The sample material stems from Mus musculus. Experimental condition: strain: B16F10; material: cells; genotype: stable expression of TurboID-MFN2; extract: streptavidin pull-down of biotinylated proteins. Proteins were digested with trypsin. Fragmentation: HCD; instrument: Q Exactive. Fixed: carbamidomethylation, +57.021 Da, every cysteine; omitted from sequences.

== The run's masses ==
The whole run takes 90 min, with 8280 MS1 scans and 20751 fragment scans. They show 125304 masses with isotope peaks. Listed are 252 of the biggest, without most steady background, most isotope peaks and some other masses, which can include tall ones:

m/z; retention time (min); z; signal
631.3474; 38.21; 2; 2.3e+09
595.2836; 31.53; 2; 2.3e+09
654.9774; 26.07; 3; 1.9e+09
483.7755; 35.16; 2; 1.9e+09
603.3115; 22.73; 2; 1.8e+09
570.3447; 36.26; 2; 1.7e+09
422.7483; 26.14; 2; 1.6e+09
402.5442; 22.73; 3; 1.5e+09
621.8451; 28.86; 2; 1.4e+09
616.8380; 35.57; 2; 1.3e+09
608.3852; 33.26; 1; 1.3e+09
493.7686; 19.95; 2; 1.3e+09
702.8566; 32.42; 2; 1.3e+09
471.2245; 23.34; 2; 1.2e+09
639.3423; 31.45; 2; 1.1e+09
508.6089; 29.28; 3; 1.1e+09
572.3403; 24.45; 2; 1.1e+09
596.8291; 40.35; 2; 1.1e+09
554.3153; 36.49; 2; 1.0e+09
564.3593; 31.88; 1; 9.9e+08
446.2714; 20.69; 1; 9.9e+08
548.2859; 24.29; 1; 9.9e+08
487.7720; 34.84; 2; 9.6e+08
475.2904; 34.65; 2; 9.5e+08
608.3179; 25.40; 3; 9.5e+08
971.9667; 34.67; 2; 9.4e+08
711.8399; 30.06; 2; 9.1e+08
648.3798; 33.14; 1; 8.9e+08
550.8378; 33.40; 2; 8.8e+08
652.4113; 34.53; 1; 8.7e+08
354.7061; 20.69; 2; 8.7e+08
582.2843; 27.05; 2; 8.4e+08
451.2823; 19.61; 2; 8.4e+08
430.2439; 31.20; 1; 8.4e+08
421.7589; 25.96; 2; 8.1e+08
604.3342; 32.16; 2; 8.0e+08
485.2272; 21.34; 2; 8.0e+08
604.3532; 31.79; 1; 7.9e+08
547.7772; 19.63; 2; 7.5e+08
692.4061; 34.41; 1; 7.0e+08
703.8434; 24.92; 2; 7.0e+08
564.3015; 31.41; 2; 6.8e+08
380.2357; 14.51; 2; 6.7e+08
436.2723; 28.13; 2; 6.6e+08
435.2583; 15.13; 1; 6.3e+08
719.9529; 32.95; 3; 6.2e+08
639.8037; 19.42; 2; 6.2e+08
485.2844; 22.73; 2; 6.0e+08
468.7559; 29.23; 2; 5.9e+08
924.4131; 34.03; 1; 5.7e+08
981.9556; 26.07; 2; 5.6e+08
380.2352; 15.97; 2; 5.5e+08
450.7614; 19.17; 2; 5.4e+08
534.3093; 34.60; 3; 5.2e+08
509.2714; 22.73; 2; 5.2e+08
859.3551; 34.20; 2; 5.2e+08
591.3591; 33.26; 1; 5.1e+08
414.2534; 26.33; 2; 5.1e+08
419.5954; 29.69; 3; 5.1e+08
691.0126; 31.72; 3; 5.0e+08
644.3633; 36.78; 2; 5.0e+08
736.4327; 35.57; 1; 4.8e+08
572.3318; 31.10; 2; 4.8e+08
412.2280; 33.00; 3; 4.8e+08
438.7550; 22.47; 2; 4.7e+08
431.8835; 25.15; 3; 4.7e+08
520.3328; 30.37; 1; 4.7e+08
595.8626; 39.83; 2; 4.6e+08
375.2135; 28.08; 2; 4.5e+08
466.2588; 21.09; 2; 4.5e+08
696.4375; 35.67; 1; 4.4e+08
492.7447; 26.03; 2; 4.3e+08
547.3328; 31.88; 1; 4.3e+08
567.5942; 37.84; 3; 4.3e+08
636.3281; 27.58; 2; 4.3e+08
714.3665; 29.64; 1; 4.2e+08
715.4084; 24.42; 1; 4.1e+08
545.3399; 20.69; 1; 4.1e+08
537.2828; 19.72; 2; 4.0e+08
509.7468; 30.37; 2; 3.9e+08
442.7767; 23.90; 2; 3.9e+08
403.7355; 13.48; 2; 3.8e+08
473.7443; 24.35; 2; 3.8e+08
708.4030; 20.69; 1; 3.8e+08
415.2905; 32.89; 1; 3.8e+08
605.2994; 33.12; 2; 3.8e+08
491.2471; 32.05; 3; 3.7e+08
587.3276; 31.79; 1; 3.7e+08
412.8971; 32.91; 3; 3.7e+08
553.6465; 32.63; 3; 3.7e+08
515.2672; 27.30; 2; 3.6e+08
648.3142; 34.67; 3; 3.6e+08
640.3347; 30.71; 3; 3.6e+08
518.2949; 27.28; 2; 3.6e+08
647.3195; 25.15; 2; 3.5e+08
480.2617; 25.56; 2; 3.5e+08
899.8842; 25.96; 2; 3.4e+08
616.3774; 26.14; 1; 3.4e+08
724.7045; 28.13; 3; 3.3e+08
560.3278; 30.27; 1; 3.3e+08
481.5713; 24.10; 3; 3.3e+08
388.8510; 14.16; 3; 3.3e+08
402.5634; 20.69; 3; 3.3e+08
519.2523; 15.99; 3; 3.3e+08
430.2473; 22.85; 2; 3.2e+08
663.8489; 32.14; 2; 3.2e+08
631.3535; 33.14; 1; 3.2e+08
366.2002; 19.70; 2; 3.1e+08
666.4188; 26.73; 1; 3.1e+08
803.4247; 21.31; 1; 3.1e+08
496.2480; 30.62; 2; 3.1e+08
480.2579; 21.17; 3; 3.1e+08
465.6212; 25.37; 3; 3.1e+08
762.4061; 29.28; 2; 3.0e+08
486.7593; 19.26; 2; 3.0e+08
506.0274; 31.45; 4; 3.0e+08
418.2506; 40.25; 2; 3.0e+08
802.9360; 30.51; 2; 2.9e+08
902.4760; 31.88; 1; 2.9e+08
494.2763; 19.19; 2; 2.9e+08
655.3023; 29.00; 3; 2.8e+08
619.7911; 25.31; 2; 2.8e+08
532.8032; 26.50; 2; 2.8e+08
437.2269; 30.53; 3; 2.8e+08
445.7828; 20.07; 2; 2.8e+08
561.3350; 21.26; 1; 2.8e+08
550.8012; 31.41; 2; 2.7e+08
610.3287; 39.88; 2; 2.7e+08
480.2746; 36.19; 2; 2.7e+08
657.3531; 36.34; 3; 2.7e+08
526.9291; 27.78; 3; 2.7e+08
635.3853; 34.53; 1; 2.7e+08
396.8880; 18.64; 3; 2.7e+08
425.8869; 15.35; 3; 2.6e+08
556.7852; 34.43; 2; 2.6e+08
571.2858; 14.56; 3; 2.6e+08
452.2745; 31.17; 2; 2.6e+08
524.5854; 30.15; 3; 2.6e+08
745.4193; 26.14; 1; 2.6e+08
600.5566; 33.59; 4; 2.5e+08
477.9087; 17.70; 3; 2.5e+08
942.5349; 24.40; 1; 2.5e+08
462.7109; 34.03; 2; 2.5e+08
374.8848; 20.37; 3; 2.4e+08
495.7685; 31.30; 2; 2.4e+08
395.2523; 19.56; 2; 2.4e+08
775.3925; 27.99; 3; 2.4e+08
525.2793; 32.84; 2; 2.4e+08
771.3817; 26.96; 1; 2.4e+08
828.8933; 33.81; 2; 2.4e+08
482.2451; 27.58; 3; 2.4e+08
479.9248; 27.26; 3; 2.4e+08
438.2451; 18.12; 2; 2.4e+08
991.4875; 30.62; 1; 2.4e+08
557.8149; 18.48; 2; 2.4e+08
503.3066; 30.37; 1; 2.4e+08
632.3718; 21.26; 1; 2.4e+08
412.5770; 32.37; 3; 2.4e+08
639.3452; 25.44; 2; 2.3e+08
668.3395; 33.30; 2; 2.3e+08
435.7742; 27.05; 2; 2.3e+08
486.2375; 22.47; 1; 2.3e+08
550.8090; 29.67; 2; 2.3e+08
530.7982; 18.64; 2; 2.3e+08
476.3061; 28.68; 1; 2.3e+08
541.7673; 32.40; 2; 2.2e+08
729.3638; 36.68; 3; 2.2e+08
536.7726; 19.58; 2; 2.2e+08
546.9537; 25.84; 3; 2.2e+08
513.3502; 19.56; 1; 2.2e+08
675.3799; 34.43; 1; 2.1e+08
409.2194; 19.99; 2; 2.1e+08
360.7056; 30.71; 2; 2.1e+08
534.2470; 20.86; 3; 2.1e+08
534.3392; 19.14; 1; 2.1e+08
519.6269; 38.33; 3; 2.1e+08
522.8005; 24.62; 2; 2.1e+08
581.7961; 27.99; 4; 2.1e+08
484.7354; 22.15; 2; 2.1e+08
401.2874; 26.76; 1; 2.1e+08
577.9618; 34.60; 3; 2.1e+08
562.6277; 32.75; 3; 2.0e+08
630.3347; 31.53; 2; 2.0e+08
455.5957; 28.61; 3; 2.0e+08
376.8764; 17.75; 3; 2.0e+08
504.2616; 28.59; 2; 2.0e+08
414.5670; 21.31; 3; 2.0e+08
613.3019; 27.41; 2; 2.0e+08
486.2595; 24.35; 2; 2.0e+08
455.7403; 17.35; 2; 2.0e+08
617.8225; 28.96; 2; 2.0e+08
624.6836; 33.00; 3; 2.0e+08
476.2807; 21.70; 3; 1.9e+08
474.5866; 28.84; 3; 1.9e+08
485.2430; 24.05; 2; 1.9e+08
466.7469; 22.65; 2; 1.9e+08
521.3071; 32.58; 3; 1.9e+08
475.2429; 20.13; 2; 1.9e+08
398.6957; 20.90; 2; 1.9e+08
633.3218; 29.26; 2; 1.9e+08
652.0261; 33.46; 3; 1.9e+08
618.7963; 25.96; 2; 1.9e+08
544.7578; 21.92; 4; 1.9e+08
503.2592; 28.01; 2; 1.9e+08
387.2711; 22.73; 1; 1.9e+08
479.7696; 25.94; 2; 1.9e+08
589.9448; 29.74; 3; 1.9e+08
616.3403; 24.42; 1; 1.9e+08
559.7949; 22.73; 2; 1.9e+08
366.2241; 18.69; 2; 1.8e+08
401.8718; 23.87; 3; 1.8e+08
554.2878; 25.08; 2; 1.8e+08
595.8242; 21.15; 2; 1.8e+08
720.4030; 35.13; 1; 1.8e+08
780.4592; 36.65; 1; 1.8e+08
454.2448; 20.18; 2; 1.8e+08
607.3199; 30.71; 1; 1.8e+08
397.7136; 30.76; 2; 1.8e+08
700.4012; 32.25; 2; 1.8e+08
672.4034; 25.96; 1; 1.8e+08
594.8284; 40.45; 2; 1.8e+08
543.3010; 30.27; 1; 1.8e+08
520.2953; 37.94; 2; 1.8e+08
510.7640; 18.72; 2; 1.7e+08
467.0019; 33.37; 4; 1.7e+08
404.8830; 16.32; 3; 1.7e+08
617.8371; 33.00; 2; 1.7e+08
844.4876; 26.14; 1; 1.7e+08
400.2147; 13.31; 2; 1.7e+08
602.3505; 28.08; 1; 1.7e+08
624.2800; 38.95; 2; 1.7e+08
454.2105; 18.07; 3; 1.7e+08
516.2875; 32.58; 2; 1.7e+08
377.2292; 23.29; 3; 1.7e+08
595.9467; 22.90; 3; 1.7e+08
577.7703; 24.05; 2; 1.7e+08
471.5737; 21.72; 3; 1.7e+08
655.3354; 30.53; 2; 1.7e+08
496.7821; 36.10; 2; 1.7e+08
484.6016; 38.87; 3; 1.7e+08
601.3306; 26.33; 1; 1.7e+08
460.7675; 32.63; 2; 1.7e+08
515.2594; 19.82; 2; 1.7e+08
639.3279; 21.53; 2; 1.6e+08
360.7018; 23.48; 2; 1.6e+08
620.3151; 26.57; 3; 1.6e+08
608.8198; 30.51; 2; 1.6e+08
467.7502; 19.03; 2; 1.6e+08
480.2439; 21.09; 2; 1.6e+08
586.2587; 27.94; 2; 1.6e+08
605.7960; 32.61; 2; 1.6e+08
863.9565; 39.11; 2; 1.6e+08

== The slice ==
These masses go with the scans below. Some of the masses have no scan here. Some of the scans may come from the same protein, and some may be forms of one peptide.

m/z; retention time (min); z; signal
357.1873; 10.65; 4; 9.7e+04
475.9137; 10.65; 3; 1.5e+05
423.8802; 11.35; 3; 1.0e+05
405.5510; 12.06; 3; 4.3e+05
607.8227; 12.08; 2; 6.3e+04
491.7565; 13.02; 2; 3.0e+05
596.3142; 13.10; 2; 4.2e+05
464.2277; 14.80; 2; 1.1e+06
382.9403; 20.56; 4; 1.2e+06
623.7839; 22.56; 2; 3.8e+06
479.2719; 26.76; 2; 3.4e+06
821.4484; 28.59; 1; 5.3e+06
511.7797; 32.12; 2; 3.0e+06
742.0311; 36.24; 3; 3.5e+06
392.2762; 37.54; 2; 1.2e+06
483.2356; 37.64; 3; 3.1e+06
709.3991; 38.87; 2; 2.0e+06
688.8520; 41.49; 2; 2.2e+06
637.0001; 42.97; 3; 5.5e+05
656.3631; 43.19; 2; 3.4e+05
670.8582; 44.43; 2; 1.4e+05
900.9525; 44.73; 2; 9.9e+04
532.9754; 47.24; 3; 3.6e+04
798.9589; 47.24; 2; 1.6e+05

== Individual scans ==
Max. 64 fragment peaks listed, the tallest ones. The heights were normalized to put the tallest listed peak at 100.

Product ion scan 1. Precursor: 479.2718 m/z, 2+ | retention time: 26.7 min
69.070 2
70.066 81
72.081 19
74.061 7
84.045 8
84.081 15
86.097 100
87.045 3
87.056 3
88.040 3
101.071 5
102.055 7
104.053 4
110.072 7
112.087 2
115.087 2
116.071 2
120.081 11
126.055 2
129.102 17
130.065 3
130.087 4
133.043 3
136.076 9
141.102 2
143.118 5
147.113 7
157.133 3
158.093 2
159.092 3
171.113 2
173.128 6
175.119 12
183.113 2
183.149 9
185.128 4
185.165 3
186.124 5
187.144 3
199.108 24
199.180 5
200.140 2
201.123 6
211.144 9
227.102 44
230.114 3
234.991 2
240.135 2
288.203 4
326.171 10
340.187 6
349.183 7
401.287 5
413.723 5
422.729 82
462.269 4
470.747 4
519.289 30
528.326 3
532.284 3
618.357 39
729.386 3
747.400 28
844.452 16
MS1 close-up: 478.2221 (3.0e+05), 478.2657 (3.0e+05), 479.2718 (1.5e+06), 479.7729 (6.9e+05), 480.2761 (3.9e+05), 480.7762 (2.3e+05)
Interpreted peaks: 175.119 y1 +R | 349.183 y3 +SS | 462.269 y4 +L | 519.289 y5 +G | 618.357 y6 +V | 747.400 y7 +E | 844.452 y8 +P | 422.729 y8++ | 211.144 b2 +IP | 340.187 b3 +E | 158.093 y1-NH3 | 729.386 y7-H2O | 413.723 y8-H2O++ | 183.149 a2 | 143.118 int(GL-CO) | 171.113 int(GL) | 173.128 int(LS-CO) | 183.113 int(LS-H2O) | 199.108 int(PE-CO) | 201.123 int(LS) | 227.102 int(PE) | 326.171 int(PEV) | 70.066 immonium P | 72.081 immonium V | 84.045 immonium E-H2O | 86.097 immonium L/I | 102.055 immonium E | 112.087 immonium R-NH3
Plausible peptides:
* IPEVGLSSR: 0.99
Source protein: Peptide chain release factor 1, mitochondrial (Mtrf1, Q8K126)

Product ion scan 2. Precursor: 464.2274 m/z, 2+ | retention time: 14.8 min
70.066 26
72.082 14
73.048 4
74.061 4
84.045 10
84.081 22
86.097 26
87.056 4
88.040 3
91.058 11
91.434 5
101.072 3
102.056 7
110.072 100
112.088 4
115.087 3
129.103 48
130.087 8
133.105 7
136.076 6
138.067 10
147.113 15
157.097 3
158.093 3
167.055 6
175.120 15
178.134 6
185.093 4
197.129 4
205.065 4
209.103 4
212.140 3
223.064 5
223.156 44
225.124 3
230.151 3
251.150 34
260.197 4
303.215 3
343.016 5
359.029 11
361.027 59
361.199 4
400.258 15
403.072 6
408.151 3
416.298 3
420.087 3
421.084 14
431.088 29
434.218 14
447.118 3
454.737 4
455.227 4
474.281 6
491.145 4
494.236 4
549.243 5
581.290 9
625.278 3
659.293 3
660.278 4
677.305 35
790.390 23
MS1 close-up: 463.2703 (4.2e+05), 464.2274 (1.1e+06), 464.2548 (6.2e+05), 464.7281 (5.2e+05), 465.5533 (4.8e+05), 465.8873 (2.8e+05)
Interpreted peaks: 175.120 y1 +R | 434.218 y3 +MQ | 549.243 y4 +D | 677.305 y5 +Q | 790.390 y6 +L | 251.150 b2 +HL | 494.236 b4 +QD | 625.278 b5 +M | 158.093 y1-NH3 | 659.293 y5-H2O | 660.278 y5-NH3 | 361.199 b3-H2O | 223.156 a2 | 455.227 parent-H2O++ | 84.045 immonium Q-NH3 | 86.097 immonium L/I | 88.040 immonium D | 101.072 immonium Q | 110.072 immonium H | 112.088 immonium R-NH3
Plausible peptides:
* HLQDMQR: 0.99
Source protein: HAUS augmin-like complex subunit 5 (Haus5, Q9D786)

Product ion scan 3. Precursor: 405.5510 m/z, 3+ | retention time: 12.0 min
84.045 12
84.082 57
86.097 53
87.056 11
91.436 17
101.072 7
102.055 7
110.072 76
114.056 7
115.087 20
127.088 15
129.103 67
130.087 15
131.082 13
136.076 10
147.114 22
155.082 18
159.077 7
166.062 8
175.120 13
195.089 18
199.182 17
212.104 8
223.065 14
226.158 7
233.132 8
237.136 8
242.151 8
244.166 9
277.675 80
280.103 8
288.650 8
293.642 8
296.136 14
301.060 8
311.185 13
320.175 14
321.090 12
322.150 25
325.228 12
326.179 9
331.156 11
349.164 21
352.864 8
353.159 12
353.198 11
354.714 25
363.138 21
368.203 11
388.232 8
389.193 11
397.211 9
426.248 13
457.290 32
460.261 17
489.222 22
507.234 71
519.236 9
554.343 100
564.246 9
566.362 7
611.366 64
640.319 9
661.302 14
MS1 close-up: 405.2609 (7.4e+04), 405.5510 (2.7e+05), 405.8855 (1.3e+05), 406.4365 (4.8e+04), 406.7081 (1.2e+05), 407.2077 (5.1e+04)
Interpreted peaks: 147.114 y1 +K | 244.166 y2 +P | 457.290 y4 +GR | 554.343 y5 +P | 277.675 y5++ | 611.366 y6 +G | 354.714 y7++ +P | 460.261 y10++ +GPG | 352.864 y11+++ +H | 159.077 b2 +TG | 296.136 b3 +H | 353.159 b4 +G | 507.234 b6 +PG | 661.302 b8 +PG | 331.156 b8++ | 129.103 y1-H2O | 130.087 y1-NH3 | 226.158 y2-H2O | 489.222 b6-H2O | 293.642 b7-H2O++ | 322.150 b8-H2O++ | 131.082 a2 | 127.088 int(GP-CO) | 155.082 int(GP) | 195.089 int(GH) | 212.104 int(GPG) | 311.185 int(PGR) | 349.164 int(GHGP) | 368.203 int(GPGR) | 84.082 immonium K-NH3 | 110.072 immonium H
Plausible peptides:
* TGHGPGPGPGRPK: 0.99
Source protein: Transcriptional adapter 3 (Tada3, Q8R0L9)

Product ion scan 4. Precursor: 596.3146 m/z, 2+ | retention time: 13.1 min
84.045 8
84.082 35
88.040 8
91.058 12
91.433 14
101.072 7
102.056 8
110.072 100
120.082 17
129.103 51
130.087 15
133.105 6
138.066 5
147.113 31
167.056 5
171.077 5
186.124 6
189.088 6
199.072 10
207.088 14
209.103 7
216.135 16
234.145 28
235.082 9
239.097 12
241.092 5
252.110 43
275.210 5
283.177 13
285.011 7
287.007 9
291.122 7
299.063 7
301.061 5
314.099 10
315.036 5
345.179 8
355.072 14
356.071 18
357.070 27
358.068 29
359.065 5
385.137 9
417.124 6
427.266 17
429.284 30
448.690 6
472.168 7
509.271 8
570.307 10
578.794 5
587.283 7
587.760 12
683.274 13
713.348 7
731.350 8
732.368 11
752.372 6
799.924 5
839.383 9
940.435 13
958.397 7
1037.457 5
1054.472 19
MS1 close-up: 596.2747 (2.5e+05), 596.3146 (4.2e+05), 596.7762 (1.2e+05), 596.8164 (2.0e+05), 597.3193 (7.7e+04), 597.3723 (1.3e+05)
Interpreted peaks: -
Plausible peptides: no confident match

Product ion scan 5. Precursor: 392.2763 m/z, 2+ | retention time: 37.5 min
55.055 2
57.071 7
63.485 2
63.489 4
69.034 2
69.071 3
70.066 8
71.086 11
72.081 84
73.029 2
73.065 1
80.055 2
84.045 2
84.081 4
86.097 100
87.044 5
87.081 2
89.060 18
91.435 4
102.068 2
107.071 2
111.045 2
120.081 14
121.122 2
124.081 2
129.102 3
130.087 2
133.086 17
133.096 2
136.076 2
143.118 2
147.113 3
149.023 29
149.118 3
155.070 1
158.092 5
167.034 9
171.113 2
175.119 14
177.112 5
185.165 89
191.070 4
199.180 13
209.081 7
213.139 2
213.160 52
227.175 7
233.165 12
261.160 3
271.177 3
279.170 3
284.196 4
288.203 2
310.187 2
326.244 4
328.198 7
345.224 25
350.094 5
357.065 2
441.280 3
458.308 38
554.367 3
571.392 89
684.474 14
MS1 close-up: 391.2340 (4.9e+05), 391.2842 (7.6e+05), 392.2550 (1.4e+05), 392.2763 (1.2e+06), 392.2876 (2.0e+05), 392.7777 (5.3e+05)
Interpreted peaks: 175.119 y1 +R | 288.203 y2 +L | 345.224 y3 +G | 458.308 y4 +L | 571.392 y5 +L | 684.474 y6 +L | 213.160 b2 +VL | 326.244 b3 +L | 158.092 y1-NH3 | 271.177 y2-NH3 | 328.198 y3-NH3 | 441.280 y4-NH3 | 554.367 y5-NH3 | 185.165 a2 | 143.118 int(LG-CO) | 171.113 int(LG) | 199.180 int(LL-CO) | 227.175 int(LL) | 284.196 int(LLG) | 72.081 immonium V | 86.097 immonium L/I
Plausible peptides:
* VLLLGLR: 0.35
* VILLGLR: 0.30
* VIILGLR: 0.30
The sequence fits with Ile and with Leu.
Source protein: HAUS augmin-like complex subunit 5 (Haus5, Q9D786) (or a close relative)

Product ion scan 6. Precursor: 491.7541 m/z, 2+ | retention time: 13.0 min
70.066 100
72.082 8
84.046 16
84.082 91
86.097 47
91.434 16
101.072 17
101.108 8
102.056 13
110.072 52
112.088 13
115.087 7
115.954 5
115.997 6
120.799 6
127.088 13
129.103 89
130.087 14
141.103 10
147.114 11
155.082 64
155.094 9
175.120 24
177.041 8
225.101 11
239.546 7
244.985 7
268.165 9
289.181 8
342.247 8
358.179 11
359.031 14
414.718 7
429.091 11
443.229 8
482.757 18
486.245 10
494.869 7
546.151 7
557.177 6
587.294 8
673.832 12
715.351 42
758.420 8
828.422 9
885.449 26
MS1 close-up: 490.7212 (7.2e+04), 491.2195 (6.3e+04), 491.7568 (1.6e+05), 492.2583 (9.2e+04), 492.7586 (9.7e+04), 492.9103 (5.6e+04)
Interpreted peaks: -
Plausible peptides: none found

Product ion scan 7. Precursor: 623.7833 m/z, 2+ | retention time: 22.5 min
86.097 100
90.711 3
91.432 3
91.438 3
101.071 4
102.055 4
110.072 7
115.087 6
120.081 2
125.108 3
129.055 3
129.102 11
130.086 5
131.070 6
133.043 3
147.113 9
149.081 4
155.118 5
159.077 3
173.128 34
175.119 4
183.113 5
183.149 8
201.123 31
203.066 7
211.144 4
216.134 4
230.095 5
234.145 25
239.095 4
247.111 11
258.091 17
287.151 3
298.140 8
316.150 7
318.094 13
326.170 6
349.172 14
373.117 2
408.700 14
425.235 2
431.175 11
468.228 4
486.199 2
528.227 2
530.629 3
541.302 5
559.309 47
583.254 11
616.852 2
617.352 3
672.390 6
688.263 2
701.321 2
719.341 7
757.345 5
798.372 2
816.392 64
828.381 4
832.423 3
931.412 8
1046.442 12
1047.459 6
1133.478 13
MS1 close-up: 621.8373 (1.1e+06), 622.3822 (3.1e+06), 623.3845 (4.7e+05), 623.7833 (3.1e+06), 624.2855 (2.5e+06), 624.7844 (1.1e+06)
Interpreted peaks: 147.113 y1 +K | 234.145 y2 +S | 349.172 y3 +D | 559.309 y5 +PI | 719.341 y6 +C | 816.392 y7 +P | 408.700 y7++ | 931.412 y8 +D | 1046.442 y9 +D | 1133.478 y10 +S | 201.123 b2 +LS | 316.150 b3 +D | 431.175 b4 +D | 528.227 b5 +P | 688.263 b6 +C | 129.102 y1-H2O | 130.086 y1-NH3 | 216.134 y2-H2O | 541.302 y5-H2O | 183.113 b2-H2O | 298.140 b3-H2O | 173.128 a2 | 183.149 int(PI-CO) | 203.066 int(SD) | 211.144 int(PI) | 230.095 int(PC-CO) | 258.091 int(PC) | 318.094 int(SDD) | 326.170 int(PID) | 373.117 int(DPC) | 468.228 int(PCPI) | 486.199 int(CPID) | 583.254 int(PCPID) | 86.097 immonium L/I | 133.043 immonium C(cam)
Plausible peptides:
* LSDDPCPIDSK: 0.99
Source protein: Mediator of RNA polymerase II transcription subunit 14 (Med14, A2ABV5)

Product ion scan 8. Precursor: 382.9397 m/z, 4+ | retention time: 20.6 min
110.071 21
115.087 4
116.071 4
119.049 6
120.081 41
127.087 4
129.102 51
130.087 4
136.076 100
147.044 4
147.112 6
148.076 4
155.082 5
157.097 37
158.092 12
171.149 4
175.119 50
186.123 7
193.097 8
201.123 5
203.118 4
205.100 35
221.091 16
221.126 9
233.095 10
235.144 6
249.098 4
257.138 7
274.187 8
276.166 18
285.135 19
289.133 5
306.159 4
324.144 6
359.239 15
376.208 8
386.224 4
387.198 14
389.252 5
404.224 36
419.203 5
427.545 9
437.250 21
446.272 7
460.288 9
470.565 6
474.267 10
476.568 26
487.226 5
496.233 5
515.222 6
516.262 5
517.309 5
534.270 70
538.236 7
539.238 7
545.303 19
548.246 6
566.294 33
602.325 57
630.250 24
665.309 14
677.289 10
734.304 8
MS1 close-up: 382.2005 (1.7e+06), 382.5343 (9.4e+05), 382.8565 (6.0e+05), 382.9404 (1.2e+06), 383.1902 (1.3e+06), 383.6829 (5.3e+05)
Interpreted peaks: 175.119 y1 +R | 274.187 y2 +V | 437.250 y3 +Y | 566.294 y4 +E | 376.208 y6++ +GK | 427.545 y10+++ | 476.568 y11+++ +F | 203.118 b3++ +TFR | 158.092 y1-NH3 | 538.236 b9-NH3++ | 221.126 a2 | 419.203 int(FRD) | 548.246 int(FRDE) | 120.081 immonium F | 136.076 immonium Y
Plausible peptides:
* TFRDEEGKEYVR: 0.99
Source protein: Transcription initiation factor TFIID subunit 1 (Taf1, Q80UV9)
Probably mixed in: YGADALR (2+), giving 221.091 b2 | 359.239 y3 | 474.267 y4 | 545.303 y5 | 602.325 y6

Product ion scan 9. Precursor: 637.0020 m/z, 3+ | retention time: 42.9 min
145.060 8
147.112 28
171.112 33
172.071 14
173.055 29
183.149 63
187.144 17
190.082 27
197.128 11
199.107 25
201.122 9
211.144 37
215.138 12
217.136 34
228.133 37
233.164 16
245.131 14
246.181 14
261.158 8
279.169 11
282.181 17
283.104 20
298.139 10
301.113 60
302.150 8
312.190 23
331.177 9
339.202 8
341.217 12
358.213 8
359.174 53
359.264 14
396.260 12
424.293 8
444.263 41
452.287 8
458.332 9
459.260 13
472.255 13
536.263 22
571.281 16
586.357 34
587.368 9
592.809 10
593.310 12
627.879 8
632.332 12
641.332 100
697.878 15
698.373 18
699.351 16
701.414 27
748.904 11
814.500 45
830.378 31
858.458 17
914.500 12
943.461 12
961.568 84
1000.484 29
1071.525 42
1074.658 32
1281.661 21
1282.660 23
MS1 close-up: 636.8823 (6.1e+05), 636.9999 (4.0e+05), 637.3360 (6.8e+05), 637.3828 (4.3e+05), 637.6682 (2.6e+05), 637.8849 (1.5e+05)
Interpreted peaks: 147.112 y1 +K | 571.281 y5 | 830.378 y7 +MQ | 943.461 y8 +I | 1000.484 y9 +G | 1071.525 y10 +A | 536.263 y10++ | 592.809 y11++ +L | 1281.661 y12 +P | 641.332 y12++ | 697.878 y13++ +L | 173.055 b2 +DG | 301.113 b3 +Q | 632.332 y12-H2O++ | 283.104 b3-H2O | 145.060 a2 | 282.181 int(PLA) | 302.150 int(GIM) | 339.202 int(PLAG) | 452.287 int(PLAGI) | 593.310 y11++ isotope | 1282.660 y12 isotope
Plausible peptides:
* DGQLTLPLAGIMQHDATK: 0.99
Source protein: Transcription initiation factor TFIID subunit 1 (Taf1, Q80UV9)
Probably mixed in: TPIFLNEVLVK (2+), giving 199.107 b2 | 246.181 y2 | 312.190 b3 | 359.264 y3 | 458.332 y4 | 459.260 b4 | 701.414 y6 | 814.500 y7 | 914.500 b8 | 961.568 y8 | 1074.658 y9

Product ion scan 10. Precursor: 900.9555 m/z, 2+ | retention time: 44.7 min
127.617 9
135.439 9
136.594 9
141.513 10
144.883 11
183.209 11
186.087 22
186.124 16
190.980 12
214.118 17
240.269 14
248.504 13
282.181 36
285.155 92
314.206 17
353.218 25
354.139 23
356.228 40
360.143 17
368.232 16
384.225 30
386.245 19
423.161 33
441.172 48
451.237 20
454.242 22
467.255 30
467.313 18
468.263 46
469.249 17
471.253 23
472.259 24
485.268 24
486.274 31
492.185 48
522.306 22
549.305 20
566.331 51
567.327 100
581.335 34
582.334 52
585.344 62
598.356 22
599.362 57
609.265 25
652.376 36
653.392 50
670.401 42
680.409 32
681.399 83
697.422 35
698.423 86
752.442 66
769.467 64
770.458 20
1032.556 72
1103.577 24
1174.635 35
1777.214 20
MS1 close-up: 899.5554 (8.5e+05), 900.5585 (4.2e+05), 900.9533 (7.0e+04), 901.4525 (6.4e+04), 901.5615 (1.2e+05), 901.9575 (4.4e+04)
Interpreted peaks: 468.263 y8++ | 1032.556 y9 +P | 1103.577 y10 +A | 1174.635 y11 +A | 354.139 b3 +[-17.0265]-QQN | 441.172 b4 +S | 423.161 b4-H2O | 609.265 b6-H2O
Plausible peptides:
* [-17.0265]-QQNSSVAAPMMVSNILK: 0.80
* another sequence or form: 0.20
Source protein: Mediator of RNA polymerase II transcription subunit 14 (Med14, A2ABV5), if the peptide is right

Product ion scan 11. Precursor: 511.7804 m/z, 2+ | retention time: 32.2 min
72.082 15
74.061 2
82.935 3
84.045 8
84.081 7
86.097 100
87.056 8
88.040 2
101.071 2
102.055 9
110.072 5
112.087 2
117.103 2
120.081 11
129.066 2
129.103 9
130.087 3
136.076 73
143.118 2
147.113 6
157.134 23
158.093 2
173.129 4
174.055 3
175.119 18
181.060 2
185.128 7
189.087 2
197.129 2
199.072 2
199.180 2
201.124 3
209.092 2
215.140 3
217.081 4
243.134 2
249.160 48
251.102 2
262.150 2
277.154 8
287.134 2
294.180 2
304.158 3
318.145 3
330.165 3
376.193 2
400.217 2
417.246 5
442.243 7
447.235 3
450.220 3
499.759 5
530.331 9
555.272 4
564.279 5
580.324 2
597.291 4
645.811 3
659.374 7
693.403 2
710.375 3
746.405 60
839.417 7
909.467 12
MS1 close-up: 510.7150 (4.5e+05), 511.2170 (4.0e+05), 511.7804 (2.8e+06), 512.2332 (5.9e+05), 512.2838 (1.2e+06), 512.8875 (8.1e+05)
Interpreted peaks: 175.119 y1 +R | 304.158 y2 +E | 417.246 y3 +L | 530.331 y4 +L | 659.374 y5 +E | 746.405 y6 +S | 909.467 y7 +Y | 277.154 b2 +LY | 158.093 y1-NH3 | 287.134 y2-NH3 | 400.217 y3-NH3 | 249.160 a2 | 189.087 int(SE-CO) | 199.072 int(SE-H2O) | 215.140 int(EL-CO) | 217.081 int(SE) | 243.134 int(EL) | 251.102 int(YS) | 330.165 int(SEL) | 84.045 immonium E-H2O | 86.097 immonium L/I | 102.055 immonium E | 112.087 immonium R-NH3 | 136.076 immonium Y
Plausible peptides:
* LYSELLER: 0.99
Source protein: Peptide chain release factor 1, mitochondrial (Mtrf1, Q8K126)

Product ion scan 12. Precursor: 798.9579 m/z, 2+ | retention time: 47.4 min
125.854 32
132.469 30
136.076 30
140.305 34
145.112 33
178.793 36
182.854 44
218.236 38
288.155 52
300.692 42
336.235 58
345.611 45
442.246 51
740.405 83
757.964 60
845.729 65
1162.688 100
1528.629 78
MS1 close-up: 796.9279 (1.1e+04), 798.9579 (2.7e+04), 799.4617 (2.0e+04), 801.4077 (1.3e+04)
Interpreted peaks: 740.405 y7 | 1162.688 y11 | 288.155 b3 +SVT
Plausible peptides:
* SVTFPVLLPIPGSNR: 0.60
* another sequence or form: 0.40
Source protein: Trafficking protein, kinesin binding 2 (Trak2, Q6P9N8), if the peptide is right

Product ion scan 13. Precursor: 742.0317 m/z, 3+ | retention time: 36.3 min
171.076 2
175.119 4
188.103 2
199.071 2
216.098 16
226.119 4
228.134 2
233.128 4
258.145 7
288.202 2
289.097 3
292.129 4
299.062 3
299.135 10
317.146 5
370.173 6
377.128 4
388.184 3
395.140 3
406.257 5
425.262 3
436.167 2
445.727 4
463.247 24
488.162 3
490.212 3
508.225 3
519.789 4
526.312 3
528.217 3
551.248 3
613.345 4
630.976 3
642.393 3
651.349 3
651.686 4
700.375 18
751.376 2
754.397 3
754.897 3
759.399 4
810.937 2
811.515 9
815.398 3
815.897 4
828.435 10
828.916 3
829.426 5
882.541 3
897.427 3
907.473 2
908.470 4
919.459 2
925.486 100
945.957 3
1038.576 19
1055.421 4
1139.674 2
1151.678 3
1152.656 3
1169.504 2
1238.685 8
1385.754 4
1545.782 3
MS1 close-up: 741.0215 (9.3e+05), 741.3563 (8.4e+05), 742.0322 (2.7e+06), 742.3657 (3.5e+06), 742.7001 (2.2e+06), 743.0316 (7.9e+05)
Interpreted peaks: 175.119 y1 +R | 288.202 y2 +I | 425.262 y3 +H | 526.312 y4 +T | 613.345 y5 +S | 700.375 y6 +S | 828.435 y7 +Q | 925.486 y8 +P | 463.247 y8++ | 1038.576 y9 +L | 519.789 y9++ | 1238.685 y11 +SI | 1385.754 y12 +F | 1545.782 y13 +C | 216.098 b2 +TN | 317.146 b3 +T | 388.184 b4 +A | 551.248 b5 +Y | 907.473 y8-H2O | 908.470 y8-NH3 | 828.916 y14-NH3++ | 945.957 y16-NH3++ | 199.071 b2-NH3 | 299.135 b3-H2O | 370.173 b4-H2O | 1055.421 b9-H2O | 1169.504 b10-NH3 | 188.103 a2 | 226.119 int(PQ) | 289.097 int(QC) | 292.129 int(YQ) | 377.128 int(CFS-H2O) | 395.140 int(CFS) | 436.167 int(QCF) | 508.225 int(CFSI)
Plausible peptides:
* TNTAYQCFSILPQSSTHIR: 0.99
Source protein: Mediator of RNA polymerase II transcription subunit 14 (Med14, A2ABV5)

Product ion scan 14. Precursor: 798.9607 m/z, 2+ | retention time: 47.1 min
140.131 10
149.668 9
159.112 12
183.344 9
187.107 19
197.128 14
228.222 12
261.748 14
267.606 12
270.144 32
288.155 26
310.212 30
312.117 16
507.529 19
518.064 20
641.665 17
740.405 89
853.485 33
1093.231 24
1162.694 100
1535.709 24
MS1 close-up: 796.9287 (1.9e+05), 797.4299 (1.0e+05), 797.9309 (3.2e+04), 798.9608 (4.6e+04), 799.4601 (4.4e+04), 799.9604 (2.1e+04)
Interpreted peaks: 740.405 y7 | 853.485 y8 +L | 1162.694 y11 +PVL | 187.107 b2 +SV | 288.155 b3 +T | 270.144 b3-H2O | 159.112 a2 | 197.128 int(PV) | 310.212 int(PVL)
Plausible peptides:
* SVTFPVLLPIPGSNR: 0.90
Source protein: Trafficking protein, kinesin binding 2 (Trak2, Q6P9N8)

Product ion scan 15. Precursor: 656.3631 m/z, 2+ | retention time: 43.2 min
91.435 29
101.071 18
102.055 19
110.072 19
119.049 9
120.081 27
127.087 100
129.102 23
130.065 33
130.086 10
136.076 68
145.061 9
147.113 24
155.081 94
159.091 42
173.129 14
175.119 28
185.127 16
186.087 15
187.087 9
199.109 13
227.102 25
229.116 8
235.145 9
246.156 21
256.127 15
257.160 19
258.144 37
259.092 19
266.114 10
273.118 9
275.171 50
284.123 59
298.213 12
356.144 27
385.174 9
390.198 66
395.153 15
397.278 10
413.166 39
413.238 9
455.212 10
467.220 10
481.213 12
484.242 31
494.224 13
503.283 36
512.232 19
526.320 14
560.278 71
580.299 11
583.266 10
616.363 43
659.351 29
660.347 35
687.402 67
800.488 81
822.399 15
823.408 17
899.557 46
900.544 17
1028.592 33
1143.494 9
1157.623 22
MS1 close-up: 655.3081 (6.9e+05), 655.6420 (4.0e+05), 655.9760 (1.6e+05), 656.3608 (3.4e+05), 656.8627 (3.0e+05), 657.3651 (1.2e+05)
Interpreted peaks: 147.113 y1 +K | 275.171 y2 +Q | 390.198 y3 +D | 503.283 y4 +I | 616.363 y5 +L | 687.402 y6 +A | 800.488 y7 +L | 899.557 y8 +V | 1028.592 y9 +E | 1157.623 y10 +E | 155.081 b2 +GP | 284.123 b3 +E | 413.166 b4 +E | 512.232 b5 +V | 129.102 y1-H2O | 130.086 y1-NH3 | 257.160 y2-H2O | 258.144 y2-NH3 | 266.114 b3-H2O | 395.153 b4-H2O | 494.224 b5-H2O | 127.087 a2 | 256.127 a3 | 385.174 a4 | 484.242 a5 | 185.127 int(LA) | 199.109 int(PE-CO) | 227.102 int(PE) | 229.116 int(EV) | 259.092 int(EE) | 298.213 int(LAL) | 356.144 int(PEE) | 397.278 int(VLAL) | 413.238 int(EVLA) | 455.212 int(PEEV) | 101.071 immonium Q | 102.055 immonium E
Plausible peptides:
* GPEEVLALIDQK: 0.99
Source protein: HAUS augmin-like complex subunit 5 (Haus5, Q9D786)

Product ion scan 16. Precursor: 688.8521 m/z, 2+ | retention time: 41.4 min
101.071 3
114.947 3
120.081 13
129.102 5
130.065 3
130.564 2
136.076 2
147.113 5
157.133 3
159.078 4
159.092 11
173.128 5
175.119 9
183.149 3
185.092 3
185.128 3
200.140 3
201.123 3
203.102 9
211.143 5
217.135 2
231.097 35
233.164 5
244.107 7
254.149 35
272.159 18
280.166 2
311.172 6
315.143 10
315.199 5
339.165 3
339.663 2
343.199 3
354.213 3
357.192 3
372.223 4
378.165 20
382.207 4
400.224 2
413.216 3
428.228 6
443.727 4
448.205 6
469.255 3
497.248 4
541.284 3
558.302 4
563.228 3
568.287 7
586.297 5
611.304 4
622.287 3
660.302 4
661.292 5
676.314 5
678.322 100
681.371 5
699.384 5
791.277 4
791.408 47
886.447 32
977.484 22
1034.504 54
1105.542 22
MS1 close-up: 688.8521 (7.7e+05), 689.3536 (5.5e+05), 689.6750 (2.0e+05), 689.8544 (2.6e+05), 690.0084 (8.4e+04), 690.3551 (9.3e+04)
Interpreted peaks: 175.119 y1 +R | 678.322 y6 | 339.663 y6++ | 791.408 y7 +L | 977.484 y8 +W | 1034.504 y9 +G | 1105.542 y10 +A | 159.078 b2 +AS | 272.159 b3 +L | 343.199 b4 +A | 400.224 b5 +G | 586.297 b6 +W | 699.384 b7 +L | 660.302 y6-H2O | 661.292 y6-NH3 | 254.149 b3-H2O | 382.207 b5-H2O | 568.287 b6-H2O | 681.371 b7-H2O | 372.223 a5 | 558.302 a6 | 157.133 int(LA-CO) | 173.128 int(SL-CO) | 183.149 int(LP-CO) | 185.092 int(PS) | 185.128 int(LA) | 201.123 int(SL) | 211.143 int(LP) | 244.107 int(GW) | 315.143 int(AGW) | 357.192 int(GWL) | 428.228 int(LAGW) | 159.092 immonium W
Plausible peptides:
* ASLAGWLPSSMTR: 0.99
Source protein: Transcription initiation factor TFIID subunit 1 (Taf1, Q80UV9)

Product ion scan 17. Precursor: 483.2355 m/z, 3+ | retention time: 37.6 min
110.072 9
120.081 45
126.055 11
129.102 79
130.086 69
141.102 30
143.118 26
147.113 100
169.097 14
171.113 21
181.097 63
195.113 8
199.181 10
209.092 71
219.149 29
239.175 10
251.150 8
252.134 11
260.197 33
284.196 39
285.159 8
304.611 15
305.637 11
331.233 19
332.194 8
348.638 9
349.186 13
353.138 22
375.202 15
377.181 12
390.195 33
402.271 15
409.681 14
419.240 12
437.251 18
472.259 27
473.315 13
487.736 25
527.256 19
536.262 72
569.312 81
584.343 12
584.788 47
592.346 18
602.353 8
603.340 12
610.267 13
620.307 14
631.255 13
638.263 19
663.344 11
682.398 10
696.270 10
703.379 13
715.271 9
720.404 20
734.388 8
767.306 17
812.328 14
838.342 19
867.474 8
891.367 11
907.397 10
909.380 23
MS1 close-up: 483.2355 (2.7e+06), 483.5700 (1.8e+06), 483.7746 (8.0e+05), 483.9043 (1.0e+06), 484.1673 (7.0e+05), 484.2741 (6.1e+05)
Interpreted peaks: -
Plausible peptides: unknown

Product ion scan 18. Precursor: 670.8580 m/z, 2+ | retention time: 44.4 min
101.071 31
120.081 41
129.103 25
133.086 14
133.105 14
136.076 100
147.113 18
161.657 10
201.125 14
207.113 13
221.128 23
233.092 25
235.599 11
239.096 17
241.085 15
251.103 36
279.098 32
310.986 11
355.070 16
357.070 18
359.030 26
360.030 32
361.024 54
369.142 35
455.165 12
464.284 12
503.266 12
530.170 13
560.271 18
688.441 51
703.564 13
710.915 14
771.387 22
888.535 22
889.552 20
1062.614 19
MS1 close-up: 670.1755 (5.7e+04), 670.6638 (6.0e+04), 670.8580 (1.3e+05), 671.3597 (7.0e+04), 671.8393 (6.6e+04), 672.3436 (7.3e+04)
Interpreted peaks: 147.113 y1 +K | 688.441 y6 | 1062.614 y10 | 279.098 b2 +YD | 129.103 y1-H2O | 251.103 a2 | 120.081 immonium F | 136.076 immonium Y
Plausible peptides:
* YDSSSLPALLFK: 0.55
* another sequence or form: 0.45
Source protein: Centromere protein U (Cenpu, Q8C4M7), if the peptide is right

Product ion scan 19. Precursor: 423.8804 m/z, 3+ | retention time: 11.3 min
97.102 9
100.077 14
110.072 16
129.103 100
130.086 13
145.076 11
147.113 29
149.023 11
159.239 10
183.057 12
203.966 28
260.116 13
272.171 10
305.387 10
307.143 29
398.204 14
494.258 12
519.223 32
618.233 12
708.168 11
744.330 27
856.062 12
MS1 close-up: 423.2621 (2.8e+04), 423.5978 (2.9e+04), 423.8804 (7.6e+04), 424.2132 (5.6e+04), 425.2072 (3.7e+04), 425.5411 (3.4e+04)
Interpreted peaks: 147.113 y1 +K | 307.143 y2 +C | 519.223 y4 +PD | 260.116 y4++ | 744.330 y7 +PGA | 129.103 y1-H2O | 130.086 y1-NH3 | 398.204 int(PGKD)
Plausible peptides:
* KPGKDPGAPDCK: 0.90
Source protein: Transcription initiation factor TFIID subunit 1 (Taf1, Q80UV9)

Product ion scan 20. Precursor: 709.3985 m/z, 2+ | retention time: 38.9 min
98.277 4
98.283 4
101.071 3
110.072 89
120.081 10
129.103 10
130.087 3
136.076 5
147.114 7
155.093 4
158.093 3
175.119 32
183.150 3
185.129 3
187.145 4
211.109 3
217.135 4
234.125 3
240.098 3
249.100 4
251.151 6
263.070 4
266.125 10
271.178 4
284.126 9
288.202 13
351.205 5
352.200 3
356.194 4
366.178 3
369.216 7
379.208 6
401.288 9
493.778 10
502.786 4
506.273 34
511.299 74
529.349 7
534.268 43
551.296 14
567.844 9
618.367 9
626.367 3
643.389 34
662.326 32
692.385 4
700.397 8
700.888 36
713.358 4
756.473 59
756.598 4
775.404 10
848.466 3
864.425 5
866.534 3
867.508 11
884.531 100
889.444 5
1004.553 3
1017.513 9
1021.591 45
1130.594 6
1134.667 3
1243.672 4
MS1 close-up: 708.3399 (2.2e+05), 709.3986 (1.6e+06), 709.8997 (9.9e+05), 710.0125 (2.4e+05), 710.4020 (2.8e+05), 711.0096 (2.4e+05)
Interpreted peaks: 175.119 y1 +R | 288.202 y2 +L | 401.288 y3 +I | 529.349 y4 +Q | 643.389 y5 +N | 756.473 y6 +L | 884.531 y7 +Q | 1021.591 y8 +H | 511.299 y8++ | 1134.667 y9 +L | 567.844 y9++ | 618.367 y10++ +T | 284.126 b3 +[-17.0265]-QAT | 534.268 b5 +LH | 662.326 b6 +Q | 775.404 b7 +L | 889.444 b8 +N | 1017.513 b9 +Q | 1130.594 b10 +I | 1243.672 b11 +L | 158.093 y1-NH3 | 271.178 y2-NH3 | 626.367 y5-NH3 | 867.508 y7-NH3 | 1004.553 y8-NH3 | 502.786 y8-NH3++ | 379.208 b7-H2O++ | 506.273 a5 | 700.397 parent-H2O++ | 700.888 parent-NH3++ | 251.151 int(LH) | 266.125 int(HQ) | 352.200 int(TLH) | 356.194 int(QLN) | 101.071 immonium Q | 110.072 immonium H
Plausible peptides:
* [-17.0265]-QATLHQLNQILR: 0.99
Source protein: Mediator of RNA polymerase II transcription subunit 14 (Med14, A2ABV5)

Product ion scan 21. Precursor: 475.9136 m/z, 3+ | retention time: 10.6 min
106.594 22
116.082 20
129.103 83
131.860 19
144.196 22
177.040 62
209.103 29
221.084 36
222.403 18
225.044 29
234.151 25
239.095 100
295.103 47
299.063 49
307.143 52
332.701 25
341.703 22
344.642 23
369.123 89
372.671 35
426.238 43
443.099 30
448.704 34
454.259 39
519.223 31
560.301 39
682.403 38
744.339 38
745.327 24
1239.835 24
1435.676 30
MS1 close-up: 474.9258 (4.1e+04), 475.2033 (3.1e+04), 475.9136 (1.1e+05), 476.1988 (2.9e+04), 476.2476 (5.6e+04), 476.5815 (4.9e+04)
Compared with scan 19, the neutral mass is about 156.10 Da heavier. The peaks in common include that scan's y2, y4 and y7.
Interpreted peaks: 307.143 y2 +CK | 519.223 y4 +PD | 744.339 y7 +PGA | 372.671 y7++ | 682.403 b6 | 341.703 b6++ | 454.259 b9++ +PGA | 560.301 b11++ +PD | 129.103 y1-H2O | 332.701 b6-H2O++
Plausible peptides:
* RKPGKDPGAPDCK: 0.90
Source protein: Transcription initiation factor TFIID subunit 1 (Taf1, Q80UV9)

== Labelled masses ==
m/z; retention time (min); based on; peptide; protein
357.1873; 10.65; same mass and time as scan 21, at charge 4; RKPGKDPGAPDCK; Taf1
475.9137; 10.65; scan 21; RKPGKDPGAPDCK; Taf1
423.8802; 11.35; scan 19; KPGKDPGAPDCK; Taf1
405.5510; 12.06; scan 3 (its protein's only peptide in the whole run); TGHGPGPGPGRPK; Tada3 (rests on one peptide)
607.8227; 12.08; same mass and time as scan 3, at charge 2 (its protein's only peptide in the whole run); TGHGPGPGPGRPK; Tada3 (rests on one peptide)
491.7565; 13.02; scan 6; unknown; -
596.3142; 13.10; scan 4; unknown; -
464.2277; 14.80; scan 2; HLQDMQR; Haus5
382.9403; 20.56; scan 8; TFRDEEGKEYVR; Taf1
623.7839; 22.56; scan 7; LSDDPCPIDSK; Med14
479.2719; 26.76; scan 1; IPEVGLSSR; Mtrf1
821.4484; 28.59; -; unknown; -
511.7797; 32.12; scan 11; LYSELLER; Mtrf1
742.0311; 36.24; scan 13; TNTAYQCFSILPQSSTHIR; Med14
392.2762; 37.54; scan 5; VLLLGLR (I or L uncertain); Haus5 (or a close relative)
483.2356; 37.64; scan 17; unknown; -
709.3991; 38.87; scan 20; [-17.0265]-QATLHQLNQILR; Med14
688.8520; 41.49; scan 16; ASLAGWLPSSMTR; Taf1
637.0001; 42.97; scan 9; DGQLTLPLAGIMQHDATK; Taf1
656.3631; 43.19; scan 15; GPEEVLALIDQK; Haus5
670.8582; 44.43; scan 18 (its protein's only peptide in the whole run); YDSSSLPALLFK (uncertain); Cenpu, if the peptide is right (rests on one peptide)
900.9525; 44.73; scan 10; [-17.0265]-QQNSSVAAPMMVSNILK (uncertain); Med14, if the peptide is right
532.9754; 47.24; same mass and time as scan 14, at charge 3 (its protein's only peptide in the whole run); SVTFPVLLPIPGSNR; Trak2 (rests on one peptide)
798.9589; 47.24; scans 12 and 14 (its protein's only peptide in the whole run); SVTFPVLLPIPGSNR; Trak2 (rests on one peptide)

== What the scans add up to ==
- Scans 1 and 11: 2 peptides of Peptide chain release factor 1, mitochondrial (Mtrf1, Q8K126). These scans cover residues 167-174 and 264-272 of its 446 residues.
- Scans 2, 5 and 15: 3 peptides of HAUS augmin-like complex subunit 5 (Haus5, Q9D786). These scans cover residues 156-162, 341-347 and 417-428 of its 619 residues. 1 of the peptides could also come from a close relative.
- Scans 7, 13 and 20: 3 peptides of Mediator of RNA polymerase II transcription subunit 14 (Med14, A2ABV5). These scans cover residues 195-206, 622-632 and 903-921 of its 1459 residues. Scan 10 may belong here too.
- Scans 8, 9, 16, 19 and 21: 5 peptides of Transcription initiation factor TFIID subunit 1 (Taf1, Q80UV9). These scans cover residues 225-242, 452-464, 727-739 and 1191-1202 of its 1891 residues.